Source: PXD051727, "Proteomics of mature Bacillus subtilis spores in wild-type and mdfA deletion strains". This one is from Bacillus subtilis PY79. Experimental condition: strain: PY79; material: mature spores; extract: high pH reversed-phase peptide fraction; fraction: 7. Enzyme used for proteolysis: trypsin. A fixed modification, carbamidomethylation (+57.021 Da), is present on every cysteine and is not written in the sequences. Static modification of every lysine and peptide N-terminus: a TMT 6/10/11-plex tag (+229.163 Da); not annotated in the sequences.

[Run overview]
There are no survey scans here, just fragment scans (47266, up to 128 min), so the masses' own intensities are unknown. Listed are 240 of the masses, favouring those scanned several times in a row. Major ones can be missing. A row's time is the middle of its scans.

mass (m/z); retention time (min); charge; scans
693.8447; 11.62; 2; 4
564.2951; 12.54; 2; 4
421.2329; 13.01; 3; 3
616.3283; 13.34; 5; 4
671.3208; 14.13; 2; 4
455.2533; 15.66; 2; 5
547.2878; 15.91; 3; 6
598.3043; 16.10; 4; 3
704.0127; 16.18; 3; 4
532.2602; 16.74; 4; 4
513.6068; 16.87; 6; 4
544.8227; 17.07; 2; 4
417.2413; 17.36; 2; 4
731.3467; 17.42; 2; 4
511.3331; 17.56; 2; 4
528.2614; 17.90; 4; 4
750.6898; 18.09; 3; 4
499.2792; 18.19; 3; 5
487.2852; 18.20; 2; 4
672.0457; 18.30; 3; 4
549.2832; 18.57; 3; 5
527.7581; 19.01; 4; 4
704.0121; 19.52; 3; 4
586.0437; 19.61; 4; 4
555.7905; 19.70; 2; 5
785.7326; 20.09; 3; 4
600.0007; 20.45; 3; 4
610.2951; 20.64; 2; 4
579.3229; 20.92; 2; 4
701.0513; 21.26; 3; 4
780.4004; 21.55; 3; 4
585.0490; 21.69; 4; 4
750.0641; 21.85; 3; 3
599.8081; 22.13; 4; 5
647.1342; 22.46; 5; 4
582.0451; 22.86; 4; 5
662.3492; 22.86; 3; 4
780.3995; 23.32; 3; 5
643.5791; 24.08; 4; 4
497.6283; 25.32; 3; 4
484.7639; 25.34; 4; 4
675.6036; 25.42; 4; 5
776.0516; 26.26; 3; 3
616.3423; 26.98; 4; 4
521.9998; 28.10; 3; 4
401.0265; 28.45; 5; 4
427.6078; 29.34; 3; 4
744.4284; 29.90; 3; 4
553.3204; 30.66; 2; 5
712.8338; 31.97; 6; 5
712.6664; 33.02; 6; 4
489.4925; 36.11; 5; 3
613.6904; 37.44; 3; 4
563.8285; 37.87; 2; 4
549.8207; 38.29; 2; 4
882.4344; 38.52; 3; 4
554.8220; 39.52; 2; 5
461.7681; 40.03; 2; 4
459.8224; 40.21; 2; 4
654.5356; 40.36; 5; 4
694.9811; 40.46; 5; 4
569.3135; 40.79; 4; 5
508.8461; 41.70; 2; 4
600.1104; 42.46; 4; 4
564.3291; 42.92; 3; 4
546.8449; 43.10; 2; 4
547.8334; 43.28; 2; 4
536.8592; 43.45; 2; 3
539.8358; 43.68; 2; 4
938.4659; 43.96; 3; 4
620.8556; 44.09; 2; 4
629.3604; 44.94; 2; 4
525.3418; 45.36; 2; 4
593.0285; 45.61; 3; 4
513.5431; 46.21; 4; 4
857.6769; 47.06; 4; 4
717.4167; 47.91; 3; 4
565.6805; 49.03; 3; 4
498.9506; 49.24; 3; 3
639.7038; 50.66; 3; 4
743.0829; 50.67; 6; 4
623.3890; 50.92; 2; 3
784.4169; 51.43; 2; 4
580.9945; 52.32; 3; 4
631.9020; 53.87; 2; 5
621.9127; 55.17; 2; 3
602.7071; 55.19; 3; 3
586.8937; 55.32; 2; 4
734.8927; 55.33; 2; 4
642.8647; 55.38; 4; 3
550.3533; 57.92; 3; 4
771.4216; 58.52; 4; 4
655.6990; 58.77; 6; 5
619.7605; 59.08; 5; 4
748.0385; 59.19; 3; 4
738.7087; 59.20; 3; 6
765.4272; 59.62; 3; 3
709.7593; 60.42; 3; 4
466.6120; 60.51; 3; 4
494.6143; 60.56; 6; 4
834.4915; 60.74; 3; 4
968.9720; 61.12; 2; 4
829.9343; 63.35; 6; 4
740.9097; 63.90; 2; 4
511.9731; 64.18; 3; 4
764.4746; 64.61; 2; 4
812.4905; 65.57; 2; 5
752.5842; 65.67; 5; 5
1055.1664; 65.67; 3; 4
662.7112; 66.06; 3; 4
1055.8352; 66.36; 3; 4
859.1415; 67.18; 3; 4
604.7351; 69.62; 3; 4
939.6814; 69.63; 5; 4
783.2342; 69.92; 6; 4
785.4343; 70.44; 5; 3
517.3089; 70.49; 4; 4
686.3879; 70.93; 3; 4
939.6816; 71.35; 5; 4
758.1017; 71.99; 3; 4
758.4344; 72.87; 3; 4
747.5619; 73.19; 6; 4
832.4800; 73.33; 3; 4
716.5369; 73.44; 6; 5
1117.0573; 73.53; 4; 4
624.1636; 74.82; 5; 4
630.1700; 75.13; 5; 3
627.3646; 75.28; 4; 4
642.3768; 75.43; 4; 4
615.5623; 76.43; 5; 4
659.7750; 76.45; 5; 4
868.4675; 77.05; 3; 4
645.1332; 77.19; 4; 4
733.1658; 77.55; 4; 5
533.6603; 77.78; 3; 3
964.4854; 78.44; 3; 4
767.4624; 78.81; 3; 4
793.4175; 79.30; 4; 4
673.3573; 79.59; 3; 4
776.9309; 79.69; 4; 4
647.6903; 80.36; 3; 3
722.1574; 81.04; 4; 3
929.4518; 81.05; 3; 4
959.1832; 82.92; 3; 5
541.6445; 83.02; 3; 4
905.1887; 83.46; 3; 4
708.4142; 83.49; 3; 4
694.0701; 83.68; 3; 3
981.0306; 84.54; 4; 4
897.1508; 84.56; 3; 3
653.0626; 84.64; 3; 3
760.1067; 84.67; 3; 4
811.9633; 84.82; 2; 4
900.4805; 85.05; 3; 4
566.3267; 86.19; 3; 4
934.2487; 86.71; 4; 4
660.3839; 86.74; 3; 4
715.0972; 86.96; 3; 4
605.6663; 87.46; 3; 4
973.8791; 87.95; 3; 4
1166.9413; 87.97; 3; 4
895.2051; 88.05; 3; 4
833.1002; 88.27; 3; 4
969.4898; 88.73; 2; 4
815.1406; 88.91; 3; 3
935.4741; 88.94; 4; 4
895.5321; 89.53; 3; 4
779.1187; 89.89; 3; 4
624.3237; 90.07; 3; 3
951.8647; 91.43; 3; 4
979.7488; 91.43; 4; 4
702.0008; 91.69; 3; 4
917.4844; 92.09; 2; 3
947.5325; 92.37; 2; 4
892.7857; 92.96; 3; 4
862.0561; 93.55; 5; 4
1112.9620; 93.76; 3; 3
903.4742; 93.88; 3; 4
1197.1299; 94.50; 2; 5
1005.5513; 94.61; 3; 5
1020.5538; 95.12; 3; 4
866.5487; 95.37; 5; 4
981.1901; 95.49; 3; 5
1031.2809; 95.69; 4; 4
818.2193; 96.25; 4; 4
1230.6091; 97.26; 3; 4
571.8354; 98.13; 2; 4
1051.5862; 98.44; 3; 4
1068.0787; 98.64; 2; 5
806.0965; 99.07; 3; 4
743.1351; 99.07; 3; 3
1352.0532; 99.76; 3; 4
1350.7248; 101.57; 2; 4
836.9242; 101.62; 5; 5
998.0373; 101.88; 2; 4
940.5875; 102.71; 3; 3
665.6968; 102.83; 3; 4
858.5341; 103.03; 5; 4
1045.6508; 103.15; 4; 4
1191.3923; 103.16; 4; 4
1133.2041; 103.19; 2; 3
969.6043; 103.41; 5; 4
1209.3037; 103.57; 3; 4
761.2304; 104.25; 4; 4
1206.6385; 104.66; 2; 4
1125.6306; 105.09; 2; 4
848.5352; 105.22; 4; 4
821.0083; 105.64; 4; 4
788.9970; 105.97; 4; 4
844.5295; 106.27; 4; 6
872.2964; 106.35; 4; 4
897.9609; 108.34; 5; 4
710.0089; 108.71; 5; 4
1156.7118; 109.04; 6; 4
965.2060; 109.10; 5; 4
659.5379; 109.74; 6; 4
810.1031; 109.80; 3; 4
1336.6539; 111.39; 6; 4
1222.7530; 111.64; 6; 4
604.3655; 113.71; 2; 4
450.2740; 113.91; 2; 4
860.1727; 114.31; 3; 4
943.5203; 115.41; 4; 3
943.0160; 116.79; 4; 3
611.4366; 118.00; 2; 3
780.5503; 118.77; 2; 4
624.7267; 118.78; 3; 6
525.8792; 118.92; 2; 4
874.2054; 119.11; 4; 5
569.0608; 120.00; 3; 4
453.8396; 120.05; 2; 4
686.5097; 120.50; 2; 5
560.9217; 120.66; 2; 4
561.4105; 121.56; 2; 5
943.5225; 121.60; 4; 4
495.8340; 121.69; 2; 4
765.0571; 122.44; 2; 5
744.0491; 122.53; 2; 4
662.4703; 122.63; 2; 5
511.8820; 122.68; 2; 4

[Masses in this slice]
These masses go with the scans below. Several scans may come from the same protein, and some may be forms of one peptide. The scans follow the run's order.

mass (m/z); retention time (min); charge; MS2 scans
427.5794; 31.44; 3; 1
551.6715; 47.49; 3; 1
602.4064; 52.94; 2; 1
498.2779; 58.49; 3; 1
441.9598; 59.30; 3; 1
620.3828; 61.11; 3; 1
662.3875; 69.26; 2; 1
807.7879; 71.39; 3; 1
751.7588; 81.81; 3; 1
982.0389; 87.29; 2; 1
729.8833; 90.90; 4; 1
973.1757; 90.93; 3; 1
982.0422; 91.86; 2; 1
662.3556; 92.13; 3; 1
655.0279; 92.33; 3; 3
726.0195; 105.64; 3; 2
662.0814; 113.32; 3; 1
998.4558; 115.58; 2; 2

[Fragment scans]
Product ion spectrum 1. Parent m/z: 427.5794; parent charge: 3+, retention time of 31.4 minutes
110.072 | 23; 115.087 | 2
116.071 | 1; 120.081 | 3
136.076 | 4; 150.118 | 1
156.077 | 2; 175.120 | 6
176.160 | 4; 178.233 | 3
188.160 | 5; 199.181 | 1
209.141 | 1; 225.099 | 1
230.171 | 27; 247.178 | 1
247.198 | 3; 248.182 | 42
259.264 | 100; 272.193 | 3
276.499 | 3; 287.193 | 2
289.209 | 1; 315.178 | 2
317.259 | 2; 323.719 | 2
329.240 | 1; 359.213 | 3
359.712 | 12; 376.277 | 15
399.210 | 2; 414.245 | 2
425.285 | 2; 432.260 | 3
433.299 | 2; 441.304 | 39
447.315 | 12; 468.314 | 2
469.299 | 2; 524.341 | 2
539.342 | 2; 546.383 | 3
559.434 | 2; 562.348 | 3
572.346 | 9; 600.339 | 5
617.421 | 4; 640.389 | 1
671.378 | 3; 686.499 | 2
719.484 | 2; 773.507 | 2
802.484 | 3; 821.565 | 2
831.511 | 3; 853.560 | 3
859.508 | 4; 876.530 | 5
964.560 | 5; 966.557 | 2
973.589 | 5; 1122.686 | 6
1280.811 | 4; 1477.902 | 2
Sequence: no peptide assigned

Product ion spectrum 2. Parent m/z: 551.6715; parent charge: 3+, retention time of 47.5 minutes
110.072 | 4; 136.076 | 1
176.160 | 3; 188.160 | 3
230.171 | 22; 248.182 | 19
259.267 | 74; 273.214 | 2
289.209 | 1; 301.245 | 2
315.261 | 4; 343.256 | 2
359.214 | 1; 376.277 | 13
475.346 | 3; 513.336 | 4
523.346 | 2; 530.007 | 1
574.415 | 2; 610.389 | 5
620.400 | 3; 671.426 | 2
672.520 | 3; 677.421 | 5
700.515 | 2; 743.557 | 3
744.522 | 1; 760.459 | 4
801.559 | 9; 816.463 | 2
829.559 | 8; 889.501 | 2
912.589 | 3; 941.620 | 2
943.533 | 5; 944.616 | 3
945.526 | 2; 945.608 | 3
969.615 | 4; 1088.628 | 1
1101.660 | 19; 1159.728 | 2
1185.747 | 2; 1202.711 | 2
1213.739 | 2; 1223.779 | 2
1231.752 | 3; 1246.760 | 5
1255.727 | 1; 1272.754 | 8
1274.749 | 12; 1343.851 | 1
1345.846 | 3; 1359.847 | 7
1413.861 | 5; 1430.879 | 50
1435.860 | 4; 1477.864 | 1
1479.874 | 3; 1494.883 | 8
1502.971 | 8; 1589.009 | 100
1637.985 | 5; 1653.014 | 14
Sequence: LKEM(+15.99)GPFK
Conf.: fairly high
Next best: none close
Fragment matches:
- 230.171: tag ion
- 1653.014: parent
- 376.277: y1
- 801.559: a3
- 829.559: b3
- 1246.760: y7-CH4SO
- 677.421: y4
- 969.615: b5-CH4SO
- 760.459: y5-CH4SO
- 315.261: a1
- 620.400: y3
- 672.520: a2
- 343.256: b1
- 1213.739: b7-CH4SO
- 889.501: y6-CH4SO
- 523.346: y2
- 700.515: b2

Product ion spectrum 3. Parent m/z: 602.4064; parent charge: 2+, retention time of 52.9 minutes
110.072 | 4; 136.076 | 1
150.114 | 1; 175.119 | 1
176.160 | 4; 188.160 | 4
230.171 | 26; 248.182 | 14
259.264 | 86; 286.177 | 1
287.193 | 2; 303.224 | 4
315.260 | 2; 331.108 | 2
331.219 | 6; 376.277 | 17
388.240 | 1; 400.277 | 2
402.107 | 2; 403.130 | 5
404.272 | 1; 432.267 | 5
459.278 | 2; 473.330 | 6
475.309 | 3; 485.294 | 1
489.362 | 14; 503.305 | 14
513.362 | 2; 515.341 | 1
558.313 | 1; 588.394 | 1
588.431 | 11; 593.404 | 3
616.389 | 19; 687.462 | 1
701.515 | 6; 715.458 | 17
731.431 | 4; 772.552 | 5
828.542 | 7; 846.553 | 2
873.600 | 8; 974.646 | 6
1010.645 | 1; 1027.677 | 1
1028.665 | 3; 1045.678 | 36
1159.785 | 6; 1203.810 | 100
Sequence: TTAIVLK
Conf.: high
Next best: none close
Fragment matches:
- 1203.810: parent
- 230.171: tag ion
- 616.389: b4
- 715.458: b5
- 376.277: y1
- 503.305: b3
- 489.362: y2
- 588.431: y3
- 873.600: y6
- 828.542: b6
- 331.219: b1
- 701.515: y4
- 432.267: b2
- 772.552: y5
- 303.224: a1
- 475.309: a3
- 593.404: parent-H2O^2+
- 588.394: a4
- 485.294: b3-H2O
- 687.462: a5
- 404.272: a2
- 286.177: TAI internal

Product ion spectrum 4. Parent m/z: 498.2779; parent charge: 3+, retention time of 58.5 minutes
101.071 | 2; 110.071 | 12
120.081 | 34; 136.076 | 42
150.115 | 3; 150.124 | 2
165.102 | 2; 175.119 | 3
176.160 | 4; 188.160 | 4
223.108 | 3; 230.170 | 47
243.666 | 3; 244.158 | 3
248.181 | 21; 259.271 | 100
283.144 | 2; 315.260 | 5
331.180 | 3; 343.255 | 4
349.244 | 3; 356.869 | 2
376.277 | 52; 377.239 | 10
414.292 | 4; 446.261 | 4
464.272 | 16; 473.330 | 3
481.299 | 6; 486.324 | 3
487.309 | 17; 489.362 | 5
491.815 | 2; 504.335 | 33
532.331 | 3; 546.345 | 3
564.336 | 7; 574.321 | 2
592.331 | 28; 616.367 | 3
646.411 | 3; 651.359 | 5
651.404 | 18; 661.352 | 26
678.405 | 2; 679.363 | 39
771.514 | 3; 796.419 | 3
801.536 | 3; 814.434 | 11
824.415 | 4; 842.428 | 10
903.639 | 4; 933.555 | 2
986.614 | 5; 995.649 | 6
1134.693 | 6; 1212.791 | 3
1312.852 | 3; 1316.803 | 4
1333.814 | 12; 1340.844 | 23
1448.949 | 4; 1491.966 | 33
Sequence: FSQSYFQK
Conf.: high
Next best: none close
Fragment matches:
- 376.277: y1
- 230.170: tag ion
- 136.076: imm(Y)
- 679.363: b4
- 120.081: imm(F)
- 504.335: y2
- 592.331: b3
- 661.352: b4-H2O
- 651.404: y3
- 487.309: y2-NH3
- 464.272: b2
- 814.434: a5
- 842.428: b5
- 377.239: b1
- 564.336: a3
- 824.415: b5-H2O
- 446.261: b2-H2O
- 486.324: y2-H2O
- 244.158: y2-NH3^2+
- 349.244: a1
- 574.321: b3-H2O
- 101.071: imm(Q)

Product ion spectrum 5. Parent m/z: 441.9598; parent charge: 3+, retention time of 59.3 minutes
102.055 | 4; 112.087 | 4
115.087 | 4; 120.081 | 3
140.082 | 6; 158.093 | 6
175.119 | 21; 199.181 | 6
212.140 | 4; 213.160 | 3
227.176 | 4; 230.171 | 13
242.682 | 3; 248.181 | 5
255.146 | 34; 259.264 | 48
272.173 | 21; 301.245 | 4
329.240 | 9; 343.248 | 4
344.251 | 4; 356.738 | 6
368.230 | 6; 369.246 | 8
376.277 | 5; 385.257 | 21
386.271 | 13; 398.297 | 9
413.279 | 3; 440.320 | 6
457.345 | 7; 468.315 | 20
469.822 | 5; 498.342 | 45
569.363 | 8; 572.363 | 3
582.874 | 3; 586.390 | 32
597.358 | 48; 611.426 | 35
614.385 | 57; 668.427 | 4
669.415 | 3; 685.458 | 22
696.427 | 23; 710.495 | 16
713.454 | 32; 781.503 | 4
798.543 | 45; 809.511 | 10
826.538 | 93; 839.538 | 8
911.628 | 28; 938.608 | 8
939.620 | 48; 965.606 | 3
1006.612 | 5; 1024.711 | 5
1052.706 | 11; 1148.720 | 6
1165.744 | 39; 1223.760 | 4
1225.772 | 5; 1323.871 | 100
Sequence: RVEVLILPR
Conf.: high
Next best: none close
Fragment matches:
- 1323.871: parent
- 826.538: b5
- 614.385: b3
- 939.620: b6
- 597.358: b3-NH3
- 798.543: a5
- 498.342: y4
- 611.426: y5
- 255.146: y2-NH3
- 713.454: b4
- 586.390: a3
- 911.628: a6
- 696.427: b4-NH3
- 685.458: a4
- 385.257: y3
- 175.119: y1
- 272.173: y2
- 468.315: b2-NH3
- 710.495: y6
- 230.171: tag ion
- 386.271: b1
- 1052.706: b7
- 809.511: b5-NH3
- 839.538: y7
- 938.608: y8
- 457.345: a2
- 158.093: y1-NH3
- 368.230: y3-NH3
- 199.181: LI-CO internal
- 1024.711: a7
- 227.176: LI internal
- 102.055: imm(E)
- 112.087: imm(R-NH3)
- 213.160: VL internal

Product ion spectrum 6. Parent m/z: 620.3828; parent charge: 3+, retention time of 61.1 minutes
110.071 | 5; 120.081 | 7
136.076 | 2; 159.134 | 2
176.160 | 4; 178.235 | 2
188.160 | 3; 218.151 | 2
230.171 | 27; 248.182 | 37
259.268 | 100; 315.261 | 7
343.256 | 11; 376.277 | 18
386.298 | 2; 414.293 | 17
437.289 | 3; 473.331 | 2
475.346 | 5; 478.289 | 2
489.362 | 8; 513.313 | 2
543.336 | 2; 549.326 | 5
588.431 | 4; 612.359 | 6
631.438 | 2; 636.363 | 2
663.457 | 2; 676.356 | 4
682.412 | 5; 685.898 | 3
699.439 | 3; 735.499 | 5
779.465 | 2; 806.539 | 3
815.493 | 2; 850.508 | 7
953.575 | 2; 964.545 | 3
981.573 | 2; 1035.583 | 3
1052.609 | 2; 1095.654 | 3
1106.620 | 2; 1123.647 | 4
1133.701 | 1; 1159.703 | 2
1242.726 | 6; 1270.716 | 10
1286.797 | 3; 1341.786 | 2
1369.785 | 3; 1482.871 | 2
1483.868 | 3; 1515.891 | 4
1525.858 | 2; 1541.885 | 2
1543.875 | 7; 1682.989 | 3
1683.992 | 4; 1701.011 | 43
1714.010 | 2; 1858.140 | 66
Sequence: IAERPANAAFVLK picked at isotope +1
Conf.: high
Next best: none close
Fragment matches:
- 1858.140: parent
- 230.171: tag ion
- 376.277: y1
- 414.293: b2
- 343.256: b1
- 1270.716: b10
- 489.362: y2
- 315.261: a1
- 850.508: b6-NH3
- 120.081: imm(F)
- 1242.726: a10
- 735.499: y4
- 682.412: b4-NH3
- 588.431: y3
- 1123.647: b9
- 1515.891: y12
- 1369.785: b11
- 964.545: b7-NH3
- 1035.583: b8-NH3
- 1095.654: a9
- 1483.868: b12 isotope
- 699.439: b4
- 806.539: y5
- 1341.786: a11
- 1482.871: b12
- 1159.703: y9
- 1106.620: b9-NH3
- 1052.609: b8
- 543.336: b3
- 779.465: b5-NH3
- 981.573: b7
- 386.298: a2
- 953.575: a7

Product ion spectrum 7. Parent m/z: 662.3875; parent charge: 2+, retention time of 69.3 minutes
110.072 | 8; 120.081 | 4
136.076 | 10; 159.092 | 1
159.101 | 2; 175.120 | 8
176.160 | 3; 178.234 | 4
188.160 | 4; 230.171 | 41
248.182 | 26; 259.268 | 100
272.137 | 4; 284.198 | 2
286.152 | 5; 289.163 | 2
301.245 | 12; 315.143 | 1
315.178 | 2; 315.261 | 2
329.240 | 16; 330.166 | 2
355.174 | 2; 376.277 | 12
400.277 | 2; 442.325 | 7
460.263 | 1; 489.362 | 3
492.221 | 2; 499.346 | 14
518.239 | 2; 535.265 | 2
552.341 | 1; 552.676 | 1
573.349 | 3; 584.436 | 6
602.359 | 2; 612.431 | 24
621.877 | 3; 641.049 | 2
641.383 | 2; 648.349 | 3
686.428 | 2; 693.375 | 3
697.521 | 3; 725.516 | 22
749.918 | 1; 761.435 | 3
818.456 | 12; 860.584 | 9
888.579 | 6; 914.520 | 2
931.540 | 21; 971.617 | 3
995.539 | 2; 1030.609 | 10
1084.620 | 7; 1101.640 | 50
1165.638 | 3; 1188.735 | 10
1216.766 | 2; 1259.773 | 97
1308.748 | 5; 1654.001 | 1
Sequence: VLGIIYM(+15.99)NR
Conf.: high
Next best: none close
Fragment matches:
- 230.171: tag ion
- 612.431: b4
- 725.516: b5
- 931.540: y8-CH4SO
- 329.240: b1
- 499.346: b3
- 301.245: a1
- 818.456: y7-CH4SO
- 136.076: imm(Y)
- 860.584: a6
- 175.120: y1
- 442.325: b2
- 584.436: a4
- 888.579: b6
- 272.137: y2-NH3
- 697.521: a5
- 648.349: y5-CH4SO
- 761.435: y6-CH4SO
- 971.617: b7-CH4SO
- 289.163: y2
- 284.198: LGI internal
- 535.265: y4-CH4SO
- 995.539: y8

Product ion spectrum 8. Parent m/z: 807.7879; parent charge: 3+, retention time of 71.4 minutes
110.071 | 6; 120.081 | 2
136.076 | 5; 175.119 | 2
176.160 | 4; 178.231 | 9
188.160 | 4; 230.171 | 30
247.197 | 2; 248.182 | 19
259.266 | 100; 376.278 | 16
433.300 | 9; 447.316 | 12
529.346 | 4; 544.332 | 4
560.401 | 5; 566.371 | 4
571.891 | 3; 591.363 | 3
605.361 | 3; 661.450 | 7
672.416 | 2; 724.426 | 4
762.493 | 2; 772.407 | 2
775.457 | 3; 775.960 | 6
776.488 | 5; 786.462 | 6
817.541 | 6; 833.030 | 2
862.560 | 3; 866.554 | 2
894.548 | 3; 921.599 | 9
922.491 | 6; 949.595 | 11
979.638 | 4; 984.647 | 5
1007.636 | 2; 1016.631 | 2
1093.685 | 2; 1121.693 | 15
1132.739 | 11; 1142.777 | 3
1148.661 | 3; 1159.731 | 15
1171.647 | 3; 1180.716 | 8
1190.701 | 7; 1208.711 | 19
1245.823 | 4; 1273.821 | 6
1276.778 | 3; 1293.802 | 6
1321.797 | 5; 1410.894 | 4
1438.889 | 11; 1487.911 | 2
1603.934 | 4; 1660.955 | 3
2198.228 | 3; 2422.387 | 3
Sequence: YKGSLNSLIDM(+15.99)YQGK picked at isotope +1
Conf.: high
Next best: none close
Fragment matches:
- 230.171: tag ion
- 1208.711: b7
- 376.278: y1
- 433.300: y2
- 1180.716: a7
- 1190.701: b7-H2O
- 775.960: b10^2+ isotope
- 1293.802: a8
- 922.491: y6-CH4SO
- 136.076: imm(Y)
- 1321.797: b8
- 724.426: y4
- 979.638: a5
- 544.332: y3-NH3
- 775.457: b10^2+
- 894.548: b4
- 1148.661: y8-CH4SO
- 1007.636: b5
- 866.554: a4

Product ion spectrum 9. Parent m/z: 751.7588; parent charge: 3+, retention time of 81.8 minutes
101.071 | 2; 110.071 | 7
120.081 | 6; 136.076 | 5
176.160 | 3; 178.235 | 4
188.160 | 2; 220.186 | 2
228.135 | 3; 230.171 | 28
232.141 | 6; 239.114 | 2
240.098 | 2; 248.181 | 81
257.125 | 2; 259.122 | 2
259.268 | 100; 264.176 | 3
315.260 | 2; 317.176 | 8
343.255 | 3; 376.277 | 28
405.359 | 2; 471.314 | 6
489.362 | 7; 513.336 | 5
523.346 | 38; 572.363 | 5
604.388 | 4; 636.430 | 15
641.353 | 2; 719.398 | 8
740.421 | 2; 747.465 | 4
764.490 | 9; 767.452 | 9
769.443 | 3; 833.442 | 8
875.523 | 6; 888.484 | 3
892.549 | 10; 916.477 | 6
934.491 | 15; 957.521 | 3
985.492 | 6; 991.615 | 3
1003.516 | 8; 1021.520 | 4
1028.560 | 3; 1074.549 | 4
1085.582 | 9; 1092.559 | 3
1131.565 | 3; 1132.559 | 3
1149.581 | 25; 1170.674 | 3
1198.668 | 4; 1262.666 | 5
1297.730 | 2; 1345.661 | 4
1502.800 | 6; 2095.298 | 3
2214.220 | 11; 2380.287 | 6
Sequence: IQTM(+15.99)NTSAGLVQQIFK
Conf.: high
Next best: none close
Fragment matches:
- 523.346: y2
- 230.171: tag ion
- 376.277: y1
- 1149.581: b9
- 636.430: y3
- 934.491: b6
- 892.549: y5
- 764.490: y4
- 1085.582: b9-CH4SO
- 719.398: b4
- 833.442: b5
- 1003.516: b7-H2O
- 120.081: imm(F)
- 471.314: b2
- 875.523: y5-NH3
- 916.477: b6-H2O
- 572.363: b3
- 1262.666: b10
- 747.465: y4-NH3
- 1198.668: b10-CH4SO
- 1074.549: b8-H2O
- 1021.520: b7
- 1092.559: b8
- 343.255: b1
- 1132.559: b9-NH3
- 991.615: y6
- 1028.560: b8-CH4SO
- 1131.565: b9-H2O
- 769.443: b5-CH4SO
- 957.521: b7-CH4SO
- 1297.730: b11-CH4SO
- 315.260: a1
- 101.071: imm(Q)

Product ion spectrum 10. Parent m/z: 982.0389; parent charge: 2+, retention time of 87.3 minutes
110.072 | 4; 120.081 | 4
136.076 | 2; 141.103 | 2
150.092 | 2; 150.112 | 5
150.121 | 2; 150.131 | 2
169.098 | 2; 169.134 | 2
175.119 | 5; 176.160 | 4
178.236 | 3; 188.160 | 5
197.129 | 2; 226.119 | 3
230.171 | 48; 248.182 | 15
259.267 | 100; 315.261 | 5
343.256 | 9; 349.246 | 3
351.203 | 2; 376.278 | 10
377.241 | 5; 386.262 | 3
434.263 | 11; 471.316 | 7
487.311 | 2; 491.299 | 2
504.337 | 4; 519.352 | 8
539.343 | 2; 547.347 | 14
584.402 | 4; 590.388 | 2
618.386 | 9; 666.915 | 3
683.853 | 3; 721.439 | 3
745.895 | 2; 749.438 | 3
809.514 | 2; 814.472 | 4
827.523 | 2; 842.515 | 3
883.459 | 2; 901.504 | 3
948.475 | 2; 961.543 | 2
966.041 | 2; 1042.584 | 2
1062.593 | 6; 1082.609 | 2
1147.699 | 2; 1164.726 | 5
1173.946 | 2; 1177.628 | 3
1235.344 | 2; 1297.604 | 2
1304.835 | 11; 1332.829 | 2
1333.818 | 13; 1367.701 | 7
Sequence: FGLAPADTFFYQK
Conf.: high
Next best: none close
Fragment matches:
- 230.171: tag ion
- 547.347: b3
- 434.263: b2
- 376.278: y1
- 618.386: b4
- 519.352: a3
- 1062.593: y6
- 377.241: b1
- 120.081: imm(F)
- 504.337: y2
- 814.472: y4
- 901.504: b7
- 349.246: a1
- 136.076: imm(Y)
- 961.543: y5
- 590.388: a4
- 487.311: y2-NH3

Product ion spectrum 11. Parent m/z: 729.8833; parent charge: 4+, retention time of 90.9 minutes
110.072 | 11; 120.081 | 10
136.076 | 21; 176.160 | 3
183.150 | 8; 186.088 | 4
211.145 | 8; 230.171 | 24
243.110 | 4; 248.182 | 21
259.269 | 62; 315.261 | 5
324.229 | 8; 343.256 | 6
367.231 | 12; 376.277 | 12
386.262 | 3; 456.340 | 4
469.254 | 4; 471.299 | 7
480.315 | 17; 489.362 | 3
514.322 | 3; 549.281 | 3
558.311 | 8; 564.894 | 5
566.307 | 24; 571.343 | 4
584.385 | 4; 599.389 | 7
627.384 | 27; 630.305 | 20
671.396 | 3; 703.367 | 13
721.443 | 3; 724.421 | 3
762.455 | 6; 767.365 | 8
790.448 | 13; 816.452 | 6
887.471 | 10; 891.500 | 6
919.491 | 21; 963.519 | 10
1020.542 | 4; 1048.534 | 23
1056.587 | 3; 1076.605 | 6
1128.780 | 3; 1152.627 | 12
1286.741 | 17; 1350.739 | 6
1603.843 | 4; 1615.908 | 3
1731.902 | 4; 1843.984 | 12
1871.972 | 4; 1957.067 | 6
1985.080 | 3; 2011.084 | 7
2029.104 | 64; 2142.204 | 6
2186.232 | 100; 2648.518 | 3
Sequence: HLFYEEYGQGIPIIFIHPPGM(+15.99)GR
Conf.: fairly high
Next best: none close
Fragment matches:
- 627.384: b3
- 230.171: tag ion
- 566.307: y6-CH4SO
- 1048.534: b6
- 919.491: b5
- 136.076: imm(Y)
- 630.305: y6
- 1286.741: y12-CH4SO
- 480.315: b2
- 790.448: b4
- 703.367: y7-CH4SO
- 367.231: b1
- 110.072: imm(H)
- 120.081: imm(F)
- 963.519: y9-CH4SO
- 767.365: y7
- 324.229: IPI internal
- 471.299: PIIF internal
- 599.389: a3
- 1350.739: y12
- 762.455: a4
- 1076.605: y10-CH4SO
- 816.452: y8-CH4SO
- 891.500: a5
- 243.110: GQG internal
- 1020.542: a6
- 584.385: PIIFI internal
- 469.254: y5-CH4SO
- 721.443: PIIFIH internal

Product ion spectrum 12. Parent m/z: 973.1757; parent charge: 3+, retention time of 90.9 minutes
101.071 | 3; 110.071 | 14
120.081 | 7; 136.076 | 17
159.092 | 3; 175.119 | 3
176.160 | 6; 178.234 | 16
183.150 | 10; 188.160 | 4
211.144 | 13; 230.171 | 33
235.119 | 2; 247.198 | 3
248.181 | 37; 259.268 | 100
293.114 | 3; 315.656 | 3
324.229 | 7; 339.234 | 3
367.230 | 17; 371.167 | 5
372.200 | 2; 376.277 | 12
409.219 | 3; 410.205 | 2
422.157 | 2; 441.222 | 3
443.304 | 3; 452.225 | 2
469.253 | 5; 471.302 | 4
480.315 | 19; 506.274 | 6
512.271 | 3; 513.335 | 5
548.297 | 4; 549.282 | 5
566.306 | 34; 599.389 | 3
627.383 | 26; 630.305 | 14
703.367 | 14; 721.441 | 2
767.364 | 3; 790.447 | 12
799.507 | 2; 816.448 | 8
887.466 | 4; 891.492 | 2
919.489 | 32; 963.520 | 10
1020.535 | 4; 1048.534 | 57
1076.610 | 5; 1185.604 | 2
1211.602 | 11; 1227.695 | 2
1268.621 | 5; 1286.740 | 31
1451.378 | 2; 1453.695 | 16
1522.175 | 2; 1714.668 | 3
Sequence: HLFYEEYGQGIPIIFIHPPGM(+15.99)GR picked at isotope +1
Conf.: medium
Next best: HLFYEEYGQGIPIIFIHPP(+15.99)GMGR picked at isotope +1, very low
Localization is not certain.
Fragment matches, assuming the first:
- 1048.534: b6
- 566.306: y6-CH4SO
- 230.171: tag ion
- 919.489: b5
- 1286.740: y12-CH4SO
- 627.383: b3
- 480.315: b2
- 367.230: b1
- 136.076: imm(Y)
- 1453.695: b10
- 630.305: y6
- 110.071: imm(H)
- 703.367: y7-CH4SO
- 790.447: b4
- 1211.602: b7
- 963.520: y9-CH4SO
- 816.448: y15-NH3^2+
- 120.081: imm(F)
- 324.229: IPI internal
- 1268.621: b8
- 1076.610: y10-CH4SO
- 469.253: y5-CH4SO
- 1020.535: a6
- 599.389: a3
- 767.364: y7
- 339.234: a1
- 175.119: y1
- 101.071: imm(Q)
- 315.656: y6^2+
- 891.492: a5
- 422.157: YEE internal
- 372.200: y4-CH4SO
- 721.441: PIIFIH internal

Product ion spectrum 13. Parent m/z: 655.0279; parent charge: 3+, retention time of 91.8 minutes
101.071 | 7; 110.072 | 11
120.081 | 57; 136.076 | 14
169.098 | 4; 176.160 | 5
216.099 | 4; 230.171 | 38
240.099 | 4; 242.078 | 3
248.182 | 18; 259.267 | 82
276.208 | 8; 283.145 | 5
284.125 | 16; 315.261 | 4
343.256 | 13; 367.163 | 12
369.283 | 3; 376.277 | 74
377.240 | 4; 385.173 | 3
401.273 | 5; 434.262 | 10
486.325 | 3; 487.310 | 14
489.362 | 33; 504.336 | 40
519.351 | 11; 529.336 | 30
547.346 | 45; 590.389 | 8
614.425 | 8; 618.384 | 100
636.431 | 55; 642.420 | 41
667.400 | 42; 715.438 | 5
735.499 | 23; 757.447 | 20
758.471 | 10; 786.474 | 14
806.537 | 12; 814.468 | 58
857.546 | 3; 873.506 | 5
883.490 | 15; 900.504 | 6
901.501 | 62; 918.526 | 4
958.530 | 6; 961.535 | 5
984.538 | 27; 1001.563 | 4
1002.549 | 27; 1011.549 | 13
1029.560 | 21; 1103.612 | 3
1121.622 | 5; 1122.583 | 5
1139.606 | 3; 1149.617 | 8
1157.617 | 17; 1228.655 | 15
The same neutral mass as scan 10, in a different charge state, but 5 min later. Shared peaks include scan 10's b2, b3, b4, b7, y1, y2, y4 and y5.
Sequence: FGLAPADTFFYQK
Conf.: high
Next best: none close
Fragment matches:
- 618.384: b4
- 376.277: y1
- 901.501: b7
- 814.468: y4
- 120.081: imm(F)
- 547.346: b3
- 667.400: y3
- 504.336: y2
- 230.171: tag ion
- 529.336: b3-H2O
- 984.538: b8-H2O
- 1002.549: b8
- 284.125: PAD internal
- 883.490: b7-H2O
- 136.076: imm(Y)
- 487.310: y2-NH3
- 786.474: b6
- 519.351: a3
- 434.262: b2
- 590.389: a4
- 1149.617: b9
- 101.071: imm(Q)
- 873.506: a7
- 1121.622: a9
- 961.535: y5
- 715.438: b5
- 377.240: b1
- 169.098: AP internal
- 486.325: y2-H2O
- 385.173: PADT internal
Probable second peptide in the scan: LWIDGSQQAVFLK, 3+, precursor 655.05. Ions: y2 489.362, y3 636.431, b3 642.420, y4 735.499, b4 757.447, y5 806.537, b7 1029.560, b8 1157.617, b9 1228.655

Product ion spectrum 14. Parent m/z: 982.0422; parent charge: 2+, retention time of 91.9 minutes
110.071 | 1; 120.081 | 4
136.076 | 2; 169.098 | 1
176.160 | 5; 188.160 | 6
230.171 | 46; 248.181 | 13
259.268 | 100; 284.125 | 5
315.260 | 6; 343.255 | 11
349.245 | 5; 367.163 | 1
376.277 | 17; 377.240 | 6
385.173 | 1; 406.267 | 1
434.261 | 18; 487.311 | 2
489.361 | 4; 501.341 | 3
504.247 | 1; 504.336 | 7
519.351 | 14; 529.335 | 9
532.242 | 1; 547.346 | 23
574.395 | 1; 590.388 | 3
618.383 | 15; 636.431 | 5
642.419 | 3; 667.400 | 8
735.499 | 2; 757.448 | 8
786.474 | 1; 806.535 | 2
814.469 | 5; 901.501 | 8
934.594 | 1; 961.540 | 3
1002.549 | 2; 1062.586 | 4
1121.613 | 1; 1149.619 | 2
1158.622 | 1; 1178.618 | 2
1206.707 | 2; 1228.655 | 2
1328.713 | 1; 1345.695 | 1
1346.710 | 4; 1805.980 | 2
Same precursor as scan 10, but 5 min later. The peaks in common include scan 10's b3, b4, b7, y1, y2, y4, y5 and y6.
Sequence: FGLAPADTFFYQK
Conf.: high
Next best: none close
Fragment matches:
- 230.171: tag ion
- 547.346: b3
- 434.261: b2
- 376.277: y1
- 618.383: b4
- 519.351: a3
- 529.335: b3-H2O
- 901.501: b7
- 667.400: y3
- 504.336: y2
- 377.240: b1
- 814.469: y4
- 349.245: a1
- 284.125: PAD internal
- 120.081: imm(F)
- 1062.586: y6
- 590.388: a4
- 961.540: y5
- 1149.619: b9
- 1002.549: b8
- 487.311: y2-NH3
- 136.076: imm(Y)
- 385.173: PADT internal
- 532.242: PADTF internal
- 786.474: b6
- 1345.695: y9
- 406.267: a2
Probable second peptide in the scan: LWIDGSQQAVFLK, 2+, precursor 982.07. Ions: y2 489.361, y3 636.431, b3 642.419, y4 735.499, b4 757.448, y5 806.535, y6 934.594, y9 1206.707, b9 1228.655

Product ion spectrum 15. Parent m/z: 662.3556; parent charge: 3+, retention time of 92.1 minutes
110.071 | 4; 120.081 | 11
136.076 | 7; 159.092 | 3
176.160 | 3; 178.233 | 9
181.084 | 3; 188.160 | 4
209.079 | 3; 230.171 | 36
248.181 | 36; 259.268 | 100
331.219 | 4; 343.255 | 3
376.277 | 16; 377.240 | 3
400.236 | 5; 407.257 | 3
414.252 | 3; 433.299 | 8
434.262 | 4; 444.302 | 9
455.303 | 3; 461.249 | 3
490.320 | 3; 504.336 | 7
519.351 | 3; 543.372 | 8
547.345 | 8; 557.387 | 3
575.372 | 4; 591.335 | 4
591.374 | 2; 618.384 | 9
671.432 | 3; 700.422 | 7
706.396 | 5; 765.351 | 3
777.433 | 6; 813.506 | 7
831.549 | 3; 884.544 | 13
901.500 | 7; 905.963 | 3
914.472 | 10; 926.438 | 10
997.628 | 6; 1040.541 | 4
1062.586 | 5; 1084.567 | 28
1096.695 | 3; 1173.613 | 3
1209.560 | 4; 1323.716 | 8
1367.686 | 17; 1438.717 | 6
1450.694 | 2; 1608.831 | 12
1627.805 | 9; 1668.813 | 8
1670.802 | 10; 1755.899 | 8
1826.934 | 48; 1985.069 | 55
Against scan 14, the neutral mass is about 21.98 Da heavier. Recurring here: that scan's b1, b2, b3, b4, y1, y2 and y6. Shifted by that mass: that scan's y9 to 1367.686.
Sequence: FGLAPADTFFYQK, carrying a sodium ion in place of a proton (+21.982 Da) at an undetermined site
Conf.: fairly high
Next best: none close
Fragment matches:
- 1985.069: parent
- 230.171: tag ion
- 1367.686: y9
- 376.277: y1
- 1608.831: y12
- 120.081: imm(F)
- 618.384: b4
- 547.345: b3
- 136.076: imm(Y)
- 504.336: y2
- 1438.717: y10
- 1062.586: y6
- 434.262: b2
- 377.240: b1
- 519.351: a3

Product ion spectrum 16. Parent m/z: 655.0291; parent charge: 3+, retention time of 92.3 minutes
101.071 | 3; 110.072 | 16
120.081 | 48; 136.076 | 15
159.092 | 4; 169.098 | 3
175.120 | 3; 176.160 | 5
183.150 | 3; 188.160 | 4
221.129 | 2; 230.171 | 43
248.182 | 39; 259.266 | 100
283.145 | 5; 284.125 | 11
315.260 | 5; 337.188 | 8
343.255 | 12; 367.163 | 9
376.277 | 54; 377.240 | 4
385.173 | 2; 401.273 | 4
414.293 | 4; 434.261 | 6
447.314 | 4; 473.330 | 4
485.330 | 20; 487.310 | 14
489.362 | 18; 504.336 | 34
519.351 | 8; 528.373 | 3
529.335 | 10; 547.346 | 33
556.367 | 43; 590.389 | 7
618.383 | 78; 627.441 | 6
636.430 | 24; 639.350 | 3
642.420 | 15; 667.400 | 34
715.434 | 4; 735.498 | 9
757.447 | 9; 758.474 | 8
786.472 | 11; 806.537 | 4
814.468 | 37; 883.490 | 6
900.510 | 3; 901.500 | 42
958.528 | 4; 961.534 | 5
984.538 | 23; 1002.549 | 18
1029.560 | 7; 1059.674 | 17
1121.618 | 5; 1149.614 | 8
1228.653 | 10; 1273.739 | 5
Same neutral mass as scan 10, in a different charge state, but 5 min later. Recurring here: scan 10's b2, b3, b4, b7, y1, y2, y4 and y5.
Sequence: FGLAPADTFFYQK
Conf.: high
Next best: none close
Fragment matches:
- 618.383: b4
- 376.277: y1
- 120.081: imm(F)
- 230.171: tag ion
- 901.500: b7
- 814.468: y4
- 667.400: y3
- 504.336: y2
- 547.346: b3
- 984.538: b8-H2O
- 1002.549: b8
- 136.076: imm(Y)
- 487.310: y2-NH3
- 284.125: PAD internal
- 786.472: b6
- 529.335: b3-H2O
- 1149.614: b9
- 519.351: a3
- 758.474: a6
- 590.389: a4
- 883.490: b7-H2O
- 434.261: b2
- 961.534: y5
- 1121.618: a9
- 715.434: b5
- 377.240: b1
- 101.071: imm(Q)
- 169.098: AP internal
- 385.173: PADT internal

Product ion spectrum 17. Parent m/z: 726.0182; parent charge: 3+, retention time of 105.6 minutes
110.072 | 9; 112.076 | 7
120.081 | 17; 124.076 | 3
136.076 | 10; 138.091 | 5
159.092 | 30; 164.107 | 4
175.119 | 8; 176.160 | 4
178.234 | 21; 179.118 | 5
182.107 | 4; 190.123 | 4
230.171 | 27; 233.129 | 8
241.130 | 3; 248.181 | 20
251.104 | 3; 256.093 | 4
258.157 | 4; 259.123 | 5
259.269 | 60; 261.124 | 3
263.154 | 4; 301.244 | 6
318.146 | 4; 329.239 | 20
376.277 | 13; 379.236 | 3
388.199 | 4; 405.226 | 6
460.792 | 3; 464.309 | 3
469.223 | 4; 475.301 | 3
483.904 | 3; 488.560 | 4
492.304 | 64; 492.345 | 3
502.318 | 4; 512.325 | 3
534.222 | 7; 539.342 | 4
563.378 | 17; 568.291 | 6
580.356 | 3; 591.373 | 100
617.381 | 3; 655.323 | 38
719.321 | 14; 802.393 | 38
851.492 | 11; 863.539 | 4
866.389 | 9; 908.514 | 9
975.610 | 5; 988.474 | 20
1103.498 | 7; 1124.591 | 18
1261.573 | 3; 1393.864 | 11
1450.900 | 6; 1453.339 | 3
Sequence: VYVPYGTDWFSYFM(+15.99)R
Conf.: high
Next best: none close
Fragment matches:
- 591.373: b3
- 492.304: b2
- 655.323: y5-CH4SO
- 802.393: y6-CH4SO
- 159.092: imm(W)
- 230.171: tag ion
- 329.239: b1
- 988.474: y7-CH4SO
- 1124.591: b8
- 120.081: imm(F)
- 563.378: a3
- 719.321: y5
- 851.492: b5
- 136.076: imm(Y)
- 908.514: b6
- 866.389: y6
- 175.119: y1
- 233.129: PY-CO internal
- 1103.498: y8-CH4SO
- 534.222: PYGTD internal
- 405.226: y3-CH4SO
- 568.291: y4-CH4SO
- 301.244: a1
- 318.146: PYG internal
- 258.157: y2-CH4SO
- 469.223: y3
- 1261.573: y10-CH4SO
- 261.124: PY internal
- 464.309: a2
- 251.104: SY internal

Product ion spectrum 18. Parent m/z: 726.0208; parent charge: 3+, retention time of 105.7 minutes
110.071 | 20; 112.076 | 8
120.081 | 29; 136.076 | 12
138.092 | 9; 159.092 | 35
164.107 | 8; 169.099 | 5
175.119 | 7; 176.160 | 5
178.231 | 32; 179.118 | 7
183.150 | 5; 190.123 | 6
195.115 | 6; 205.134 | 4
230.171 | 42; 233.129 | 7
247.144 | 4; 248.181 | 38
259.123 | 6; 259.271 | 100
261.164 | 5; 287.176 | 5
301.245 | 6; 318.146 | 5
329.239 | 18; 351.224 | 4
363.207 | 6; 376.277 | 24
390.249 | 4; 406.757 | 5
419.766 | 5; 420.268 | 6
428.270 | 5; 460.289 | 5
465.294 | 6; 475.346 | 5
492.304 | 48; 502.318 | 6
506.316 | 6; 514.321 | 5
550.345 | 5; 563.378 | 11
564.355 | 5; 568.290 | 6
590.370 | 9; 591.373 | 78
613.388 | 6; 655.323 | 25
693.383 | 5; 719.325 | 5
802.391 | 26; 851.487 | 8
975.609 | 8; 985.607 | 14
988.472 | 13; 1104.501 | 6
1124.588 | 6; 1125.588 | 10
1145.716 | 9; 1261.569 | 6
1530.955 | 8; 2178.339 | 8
Same precursor as scan 17 and at about the same time. Shared peaks include that scan's b1, b2, b3, b5, b8, y1 and y5.
Sequence: VYVPYGTDWFSYFM(+15.99)R
Conf.: high
Next best: none close
Fragment matches:
- 591.373: b3
- 492.304: b2
- 230.171: tag ion
- 159.092: imm(W)
- 120.081: imm(F)
- 802.391: y6-CH4SO
- 655.323: y5-CH4SO
- 329.239: b1
- 988.472: y7-CH4SO
- 136.076: imm(Y)
- 563.378: a3
- 851.487: b5
- 175.119: y1
- 568.290: y4-CH4SO
- 1124.588: b8
- 1261.569: y10-CH4SO
- 301.245: a1
- 719.325: y5
- 318.146: PYG internal

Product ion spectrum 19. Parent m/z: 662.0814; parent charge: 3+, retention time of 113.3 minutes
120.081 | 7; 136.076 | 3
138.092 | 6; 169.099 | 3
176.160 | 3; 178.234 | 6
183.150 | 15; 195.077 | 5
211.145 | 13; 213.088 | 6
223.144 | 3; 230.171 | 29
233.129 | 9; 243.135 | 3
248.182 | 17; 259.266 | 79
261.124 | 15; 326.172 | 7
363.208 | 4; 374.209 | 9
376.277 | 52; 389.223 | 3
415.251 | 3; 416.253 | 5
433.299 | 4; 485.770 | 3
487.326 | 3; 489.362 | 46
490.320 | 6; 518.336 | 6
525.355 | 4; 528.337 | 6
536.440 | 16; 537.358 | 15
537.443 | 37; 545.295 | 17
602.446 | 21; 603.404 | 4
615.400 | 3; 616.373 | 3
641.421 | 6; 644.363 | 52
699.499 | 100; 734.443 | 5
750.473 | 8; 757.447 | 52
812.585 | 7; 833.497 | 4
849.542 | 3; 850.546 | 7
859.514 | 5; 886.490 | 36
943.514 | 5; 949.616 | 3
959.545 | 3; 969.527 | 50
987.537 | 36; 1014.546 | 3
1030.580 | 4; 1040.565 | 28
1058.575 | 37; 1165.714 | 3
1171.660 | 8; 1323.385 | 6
Sequence: WEVLETAILPLIK picked at isotope +1
Conf.: high
Next best: none close
Fragment matches:
- 699.499: y4
- 757.447: b4
- 644.363: b3
- 376.277: y1
- 969.527: b6-H2O
- 489.362: y2
- 1058.575: b7
- 886.490: b5
- 987.537: b6
- 230.171: tag ion
- 1040.565: b7-H2O
- 602.446: y3
- 545.295: b2
- 183.150: LP-CO internal
- 211.145: LP internal
- 1171.660: b8
- 812.585: y5
- 416.253: b1
- 1030.580: a7
- 616.373: a3
- 243.135: LE internal
- 959.545: a6

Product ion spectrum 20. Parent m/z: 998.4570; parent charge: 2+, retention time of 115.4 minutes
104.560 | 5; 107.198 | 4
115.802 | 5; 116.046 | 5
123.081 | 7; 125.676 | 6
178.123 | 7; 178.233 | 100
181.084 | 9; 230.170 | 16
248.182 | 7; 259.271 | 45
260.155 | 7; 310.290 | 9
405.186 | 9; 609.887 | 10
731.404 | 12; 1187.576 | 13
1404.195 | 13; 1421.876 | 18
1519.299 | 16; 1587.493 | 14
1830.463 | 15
Sequence: no peptide assigned

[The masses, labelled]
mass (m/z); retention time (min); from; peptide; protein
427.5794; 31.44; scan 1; no label; -
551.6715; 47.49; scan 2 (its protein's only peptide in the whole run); LKEM(+15.99)GPFK; yflS (rests on one peptide)
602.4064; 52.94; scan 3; TTAIVLK; ydbT
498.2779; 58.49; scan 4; FSQSYFQK; ydbT
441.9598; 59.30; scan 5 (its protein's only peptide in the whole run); RVEVLILPR; motB (rests on one peptide)
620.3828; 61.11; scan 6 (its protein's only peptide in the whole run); IAERPANAAFVLK picked at isotope +1; fadM (rests on one peptide)
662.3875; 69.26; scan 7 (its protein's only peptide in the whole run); VLGIIYM(+15.99)NR; yvaV (or a close relative) (rests on one peptide)
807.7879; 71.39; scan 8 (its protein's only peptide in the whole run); YKGSLNSLIDM(+15.99)YQGK picked at isotope +1; yvgK (rests on one peptide)
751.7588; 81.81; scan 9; IQTM(+15.99)NTSAGLVQQIFK; ydbT
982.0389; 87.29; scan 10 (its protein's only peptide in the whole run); FGLAPADTFFYQK; cheR (rests on one peptide)
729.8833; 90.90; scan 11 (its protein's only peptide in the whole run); HLFYEEYGQGIPIIFIHPPGM(+15.99)GR; yvaM (rests on one peptide)
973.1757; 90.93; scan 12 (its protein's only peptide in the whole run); HLFYEEYGQGIPIIFIHPPGM(+15.99)GR picked at isotope +1 (site uncertain); yvaM (rests on one peptide)
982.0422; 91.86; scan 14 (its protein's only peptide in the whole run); FGLAPADTFFYQK; cheR (rests on one peptide)
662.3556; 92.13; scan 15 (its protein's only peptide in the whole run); FGLAPADTFFYQK, carrying a sodium ion in place of a proton (+21.982 Da) at an undetermined site; cheR (rests on one peptide)
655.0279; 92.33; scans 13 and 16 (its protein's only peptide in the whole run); FGLAPADTFFYQK; cheR (rests on one peptide)
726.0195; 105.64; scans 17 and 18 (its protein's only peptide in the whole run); VYVPYGTDWFSYFM(+15.99)R; fadM (rests on one peptide)
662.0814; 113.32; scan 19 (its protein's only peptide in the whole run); WEVLETAILPLIK picked at isotope +1; cheR (rests on one peptide)
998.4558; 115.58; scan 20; no label; -

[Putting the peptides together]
- Scans 3, 4 and 9: 3 peptides of UPF0699 transmembrane protein YdbT (ydbT, P96616). These scans cover residues 98-113, 428-434 and 442-449 of its 493 residues.
- Scans 6, 17 and 18: 2 peptides of Proline dehydrogenase 1 (fadM, O32179). These scans cover residues 269-283 and 285-297 of its 302 residues.
- Scans 10, 13, 14, 15, 16 and 19: 2 peptides of protein-glutamate O-methyltransferase (cheR, A3F3H3). These scans cover residues 78-90 and 243-255 of its 256 residues.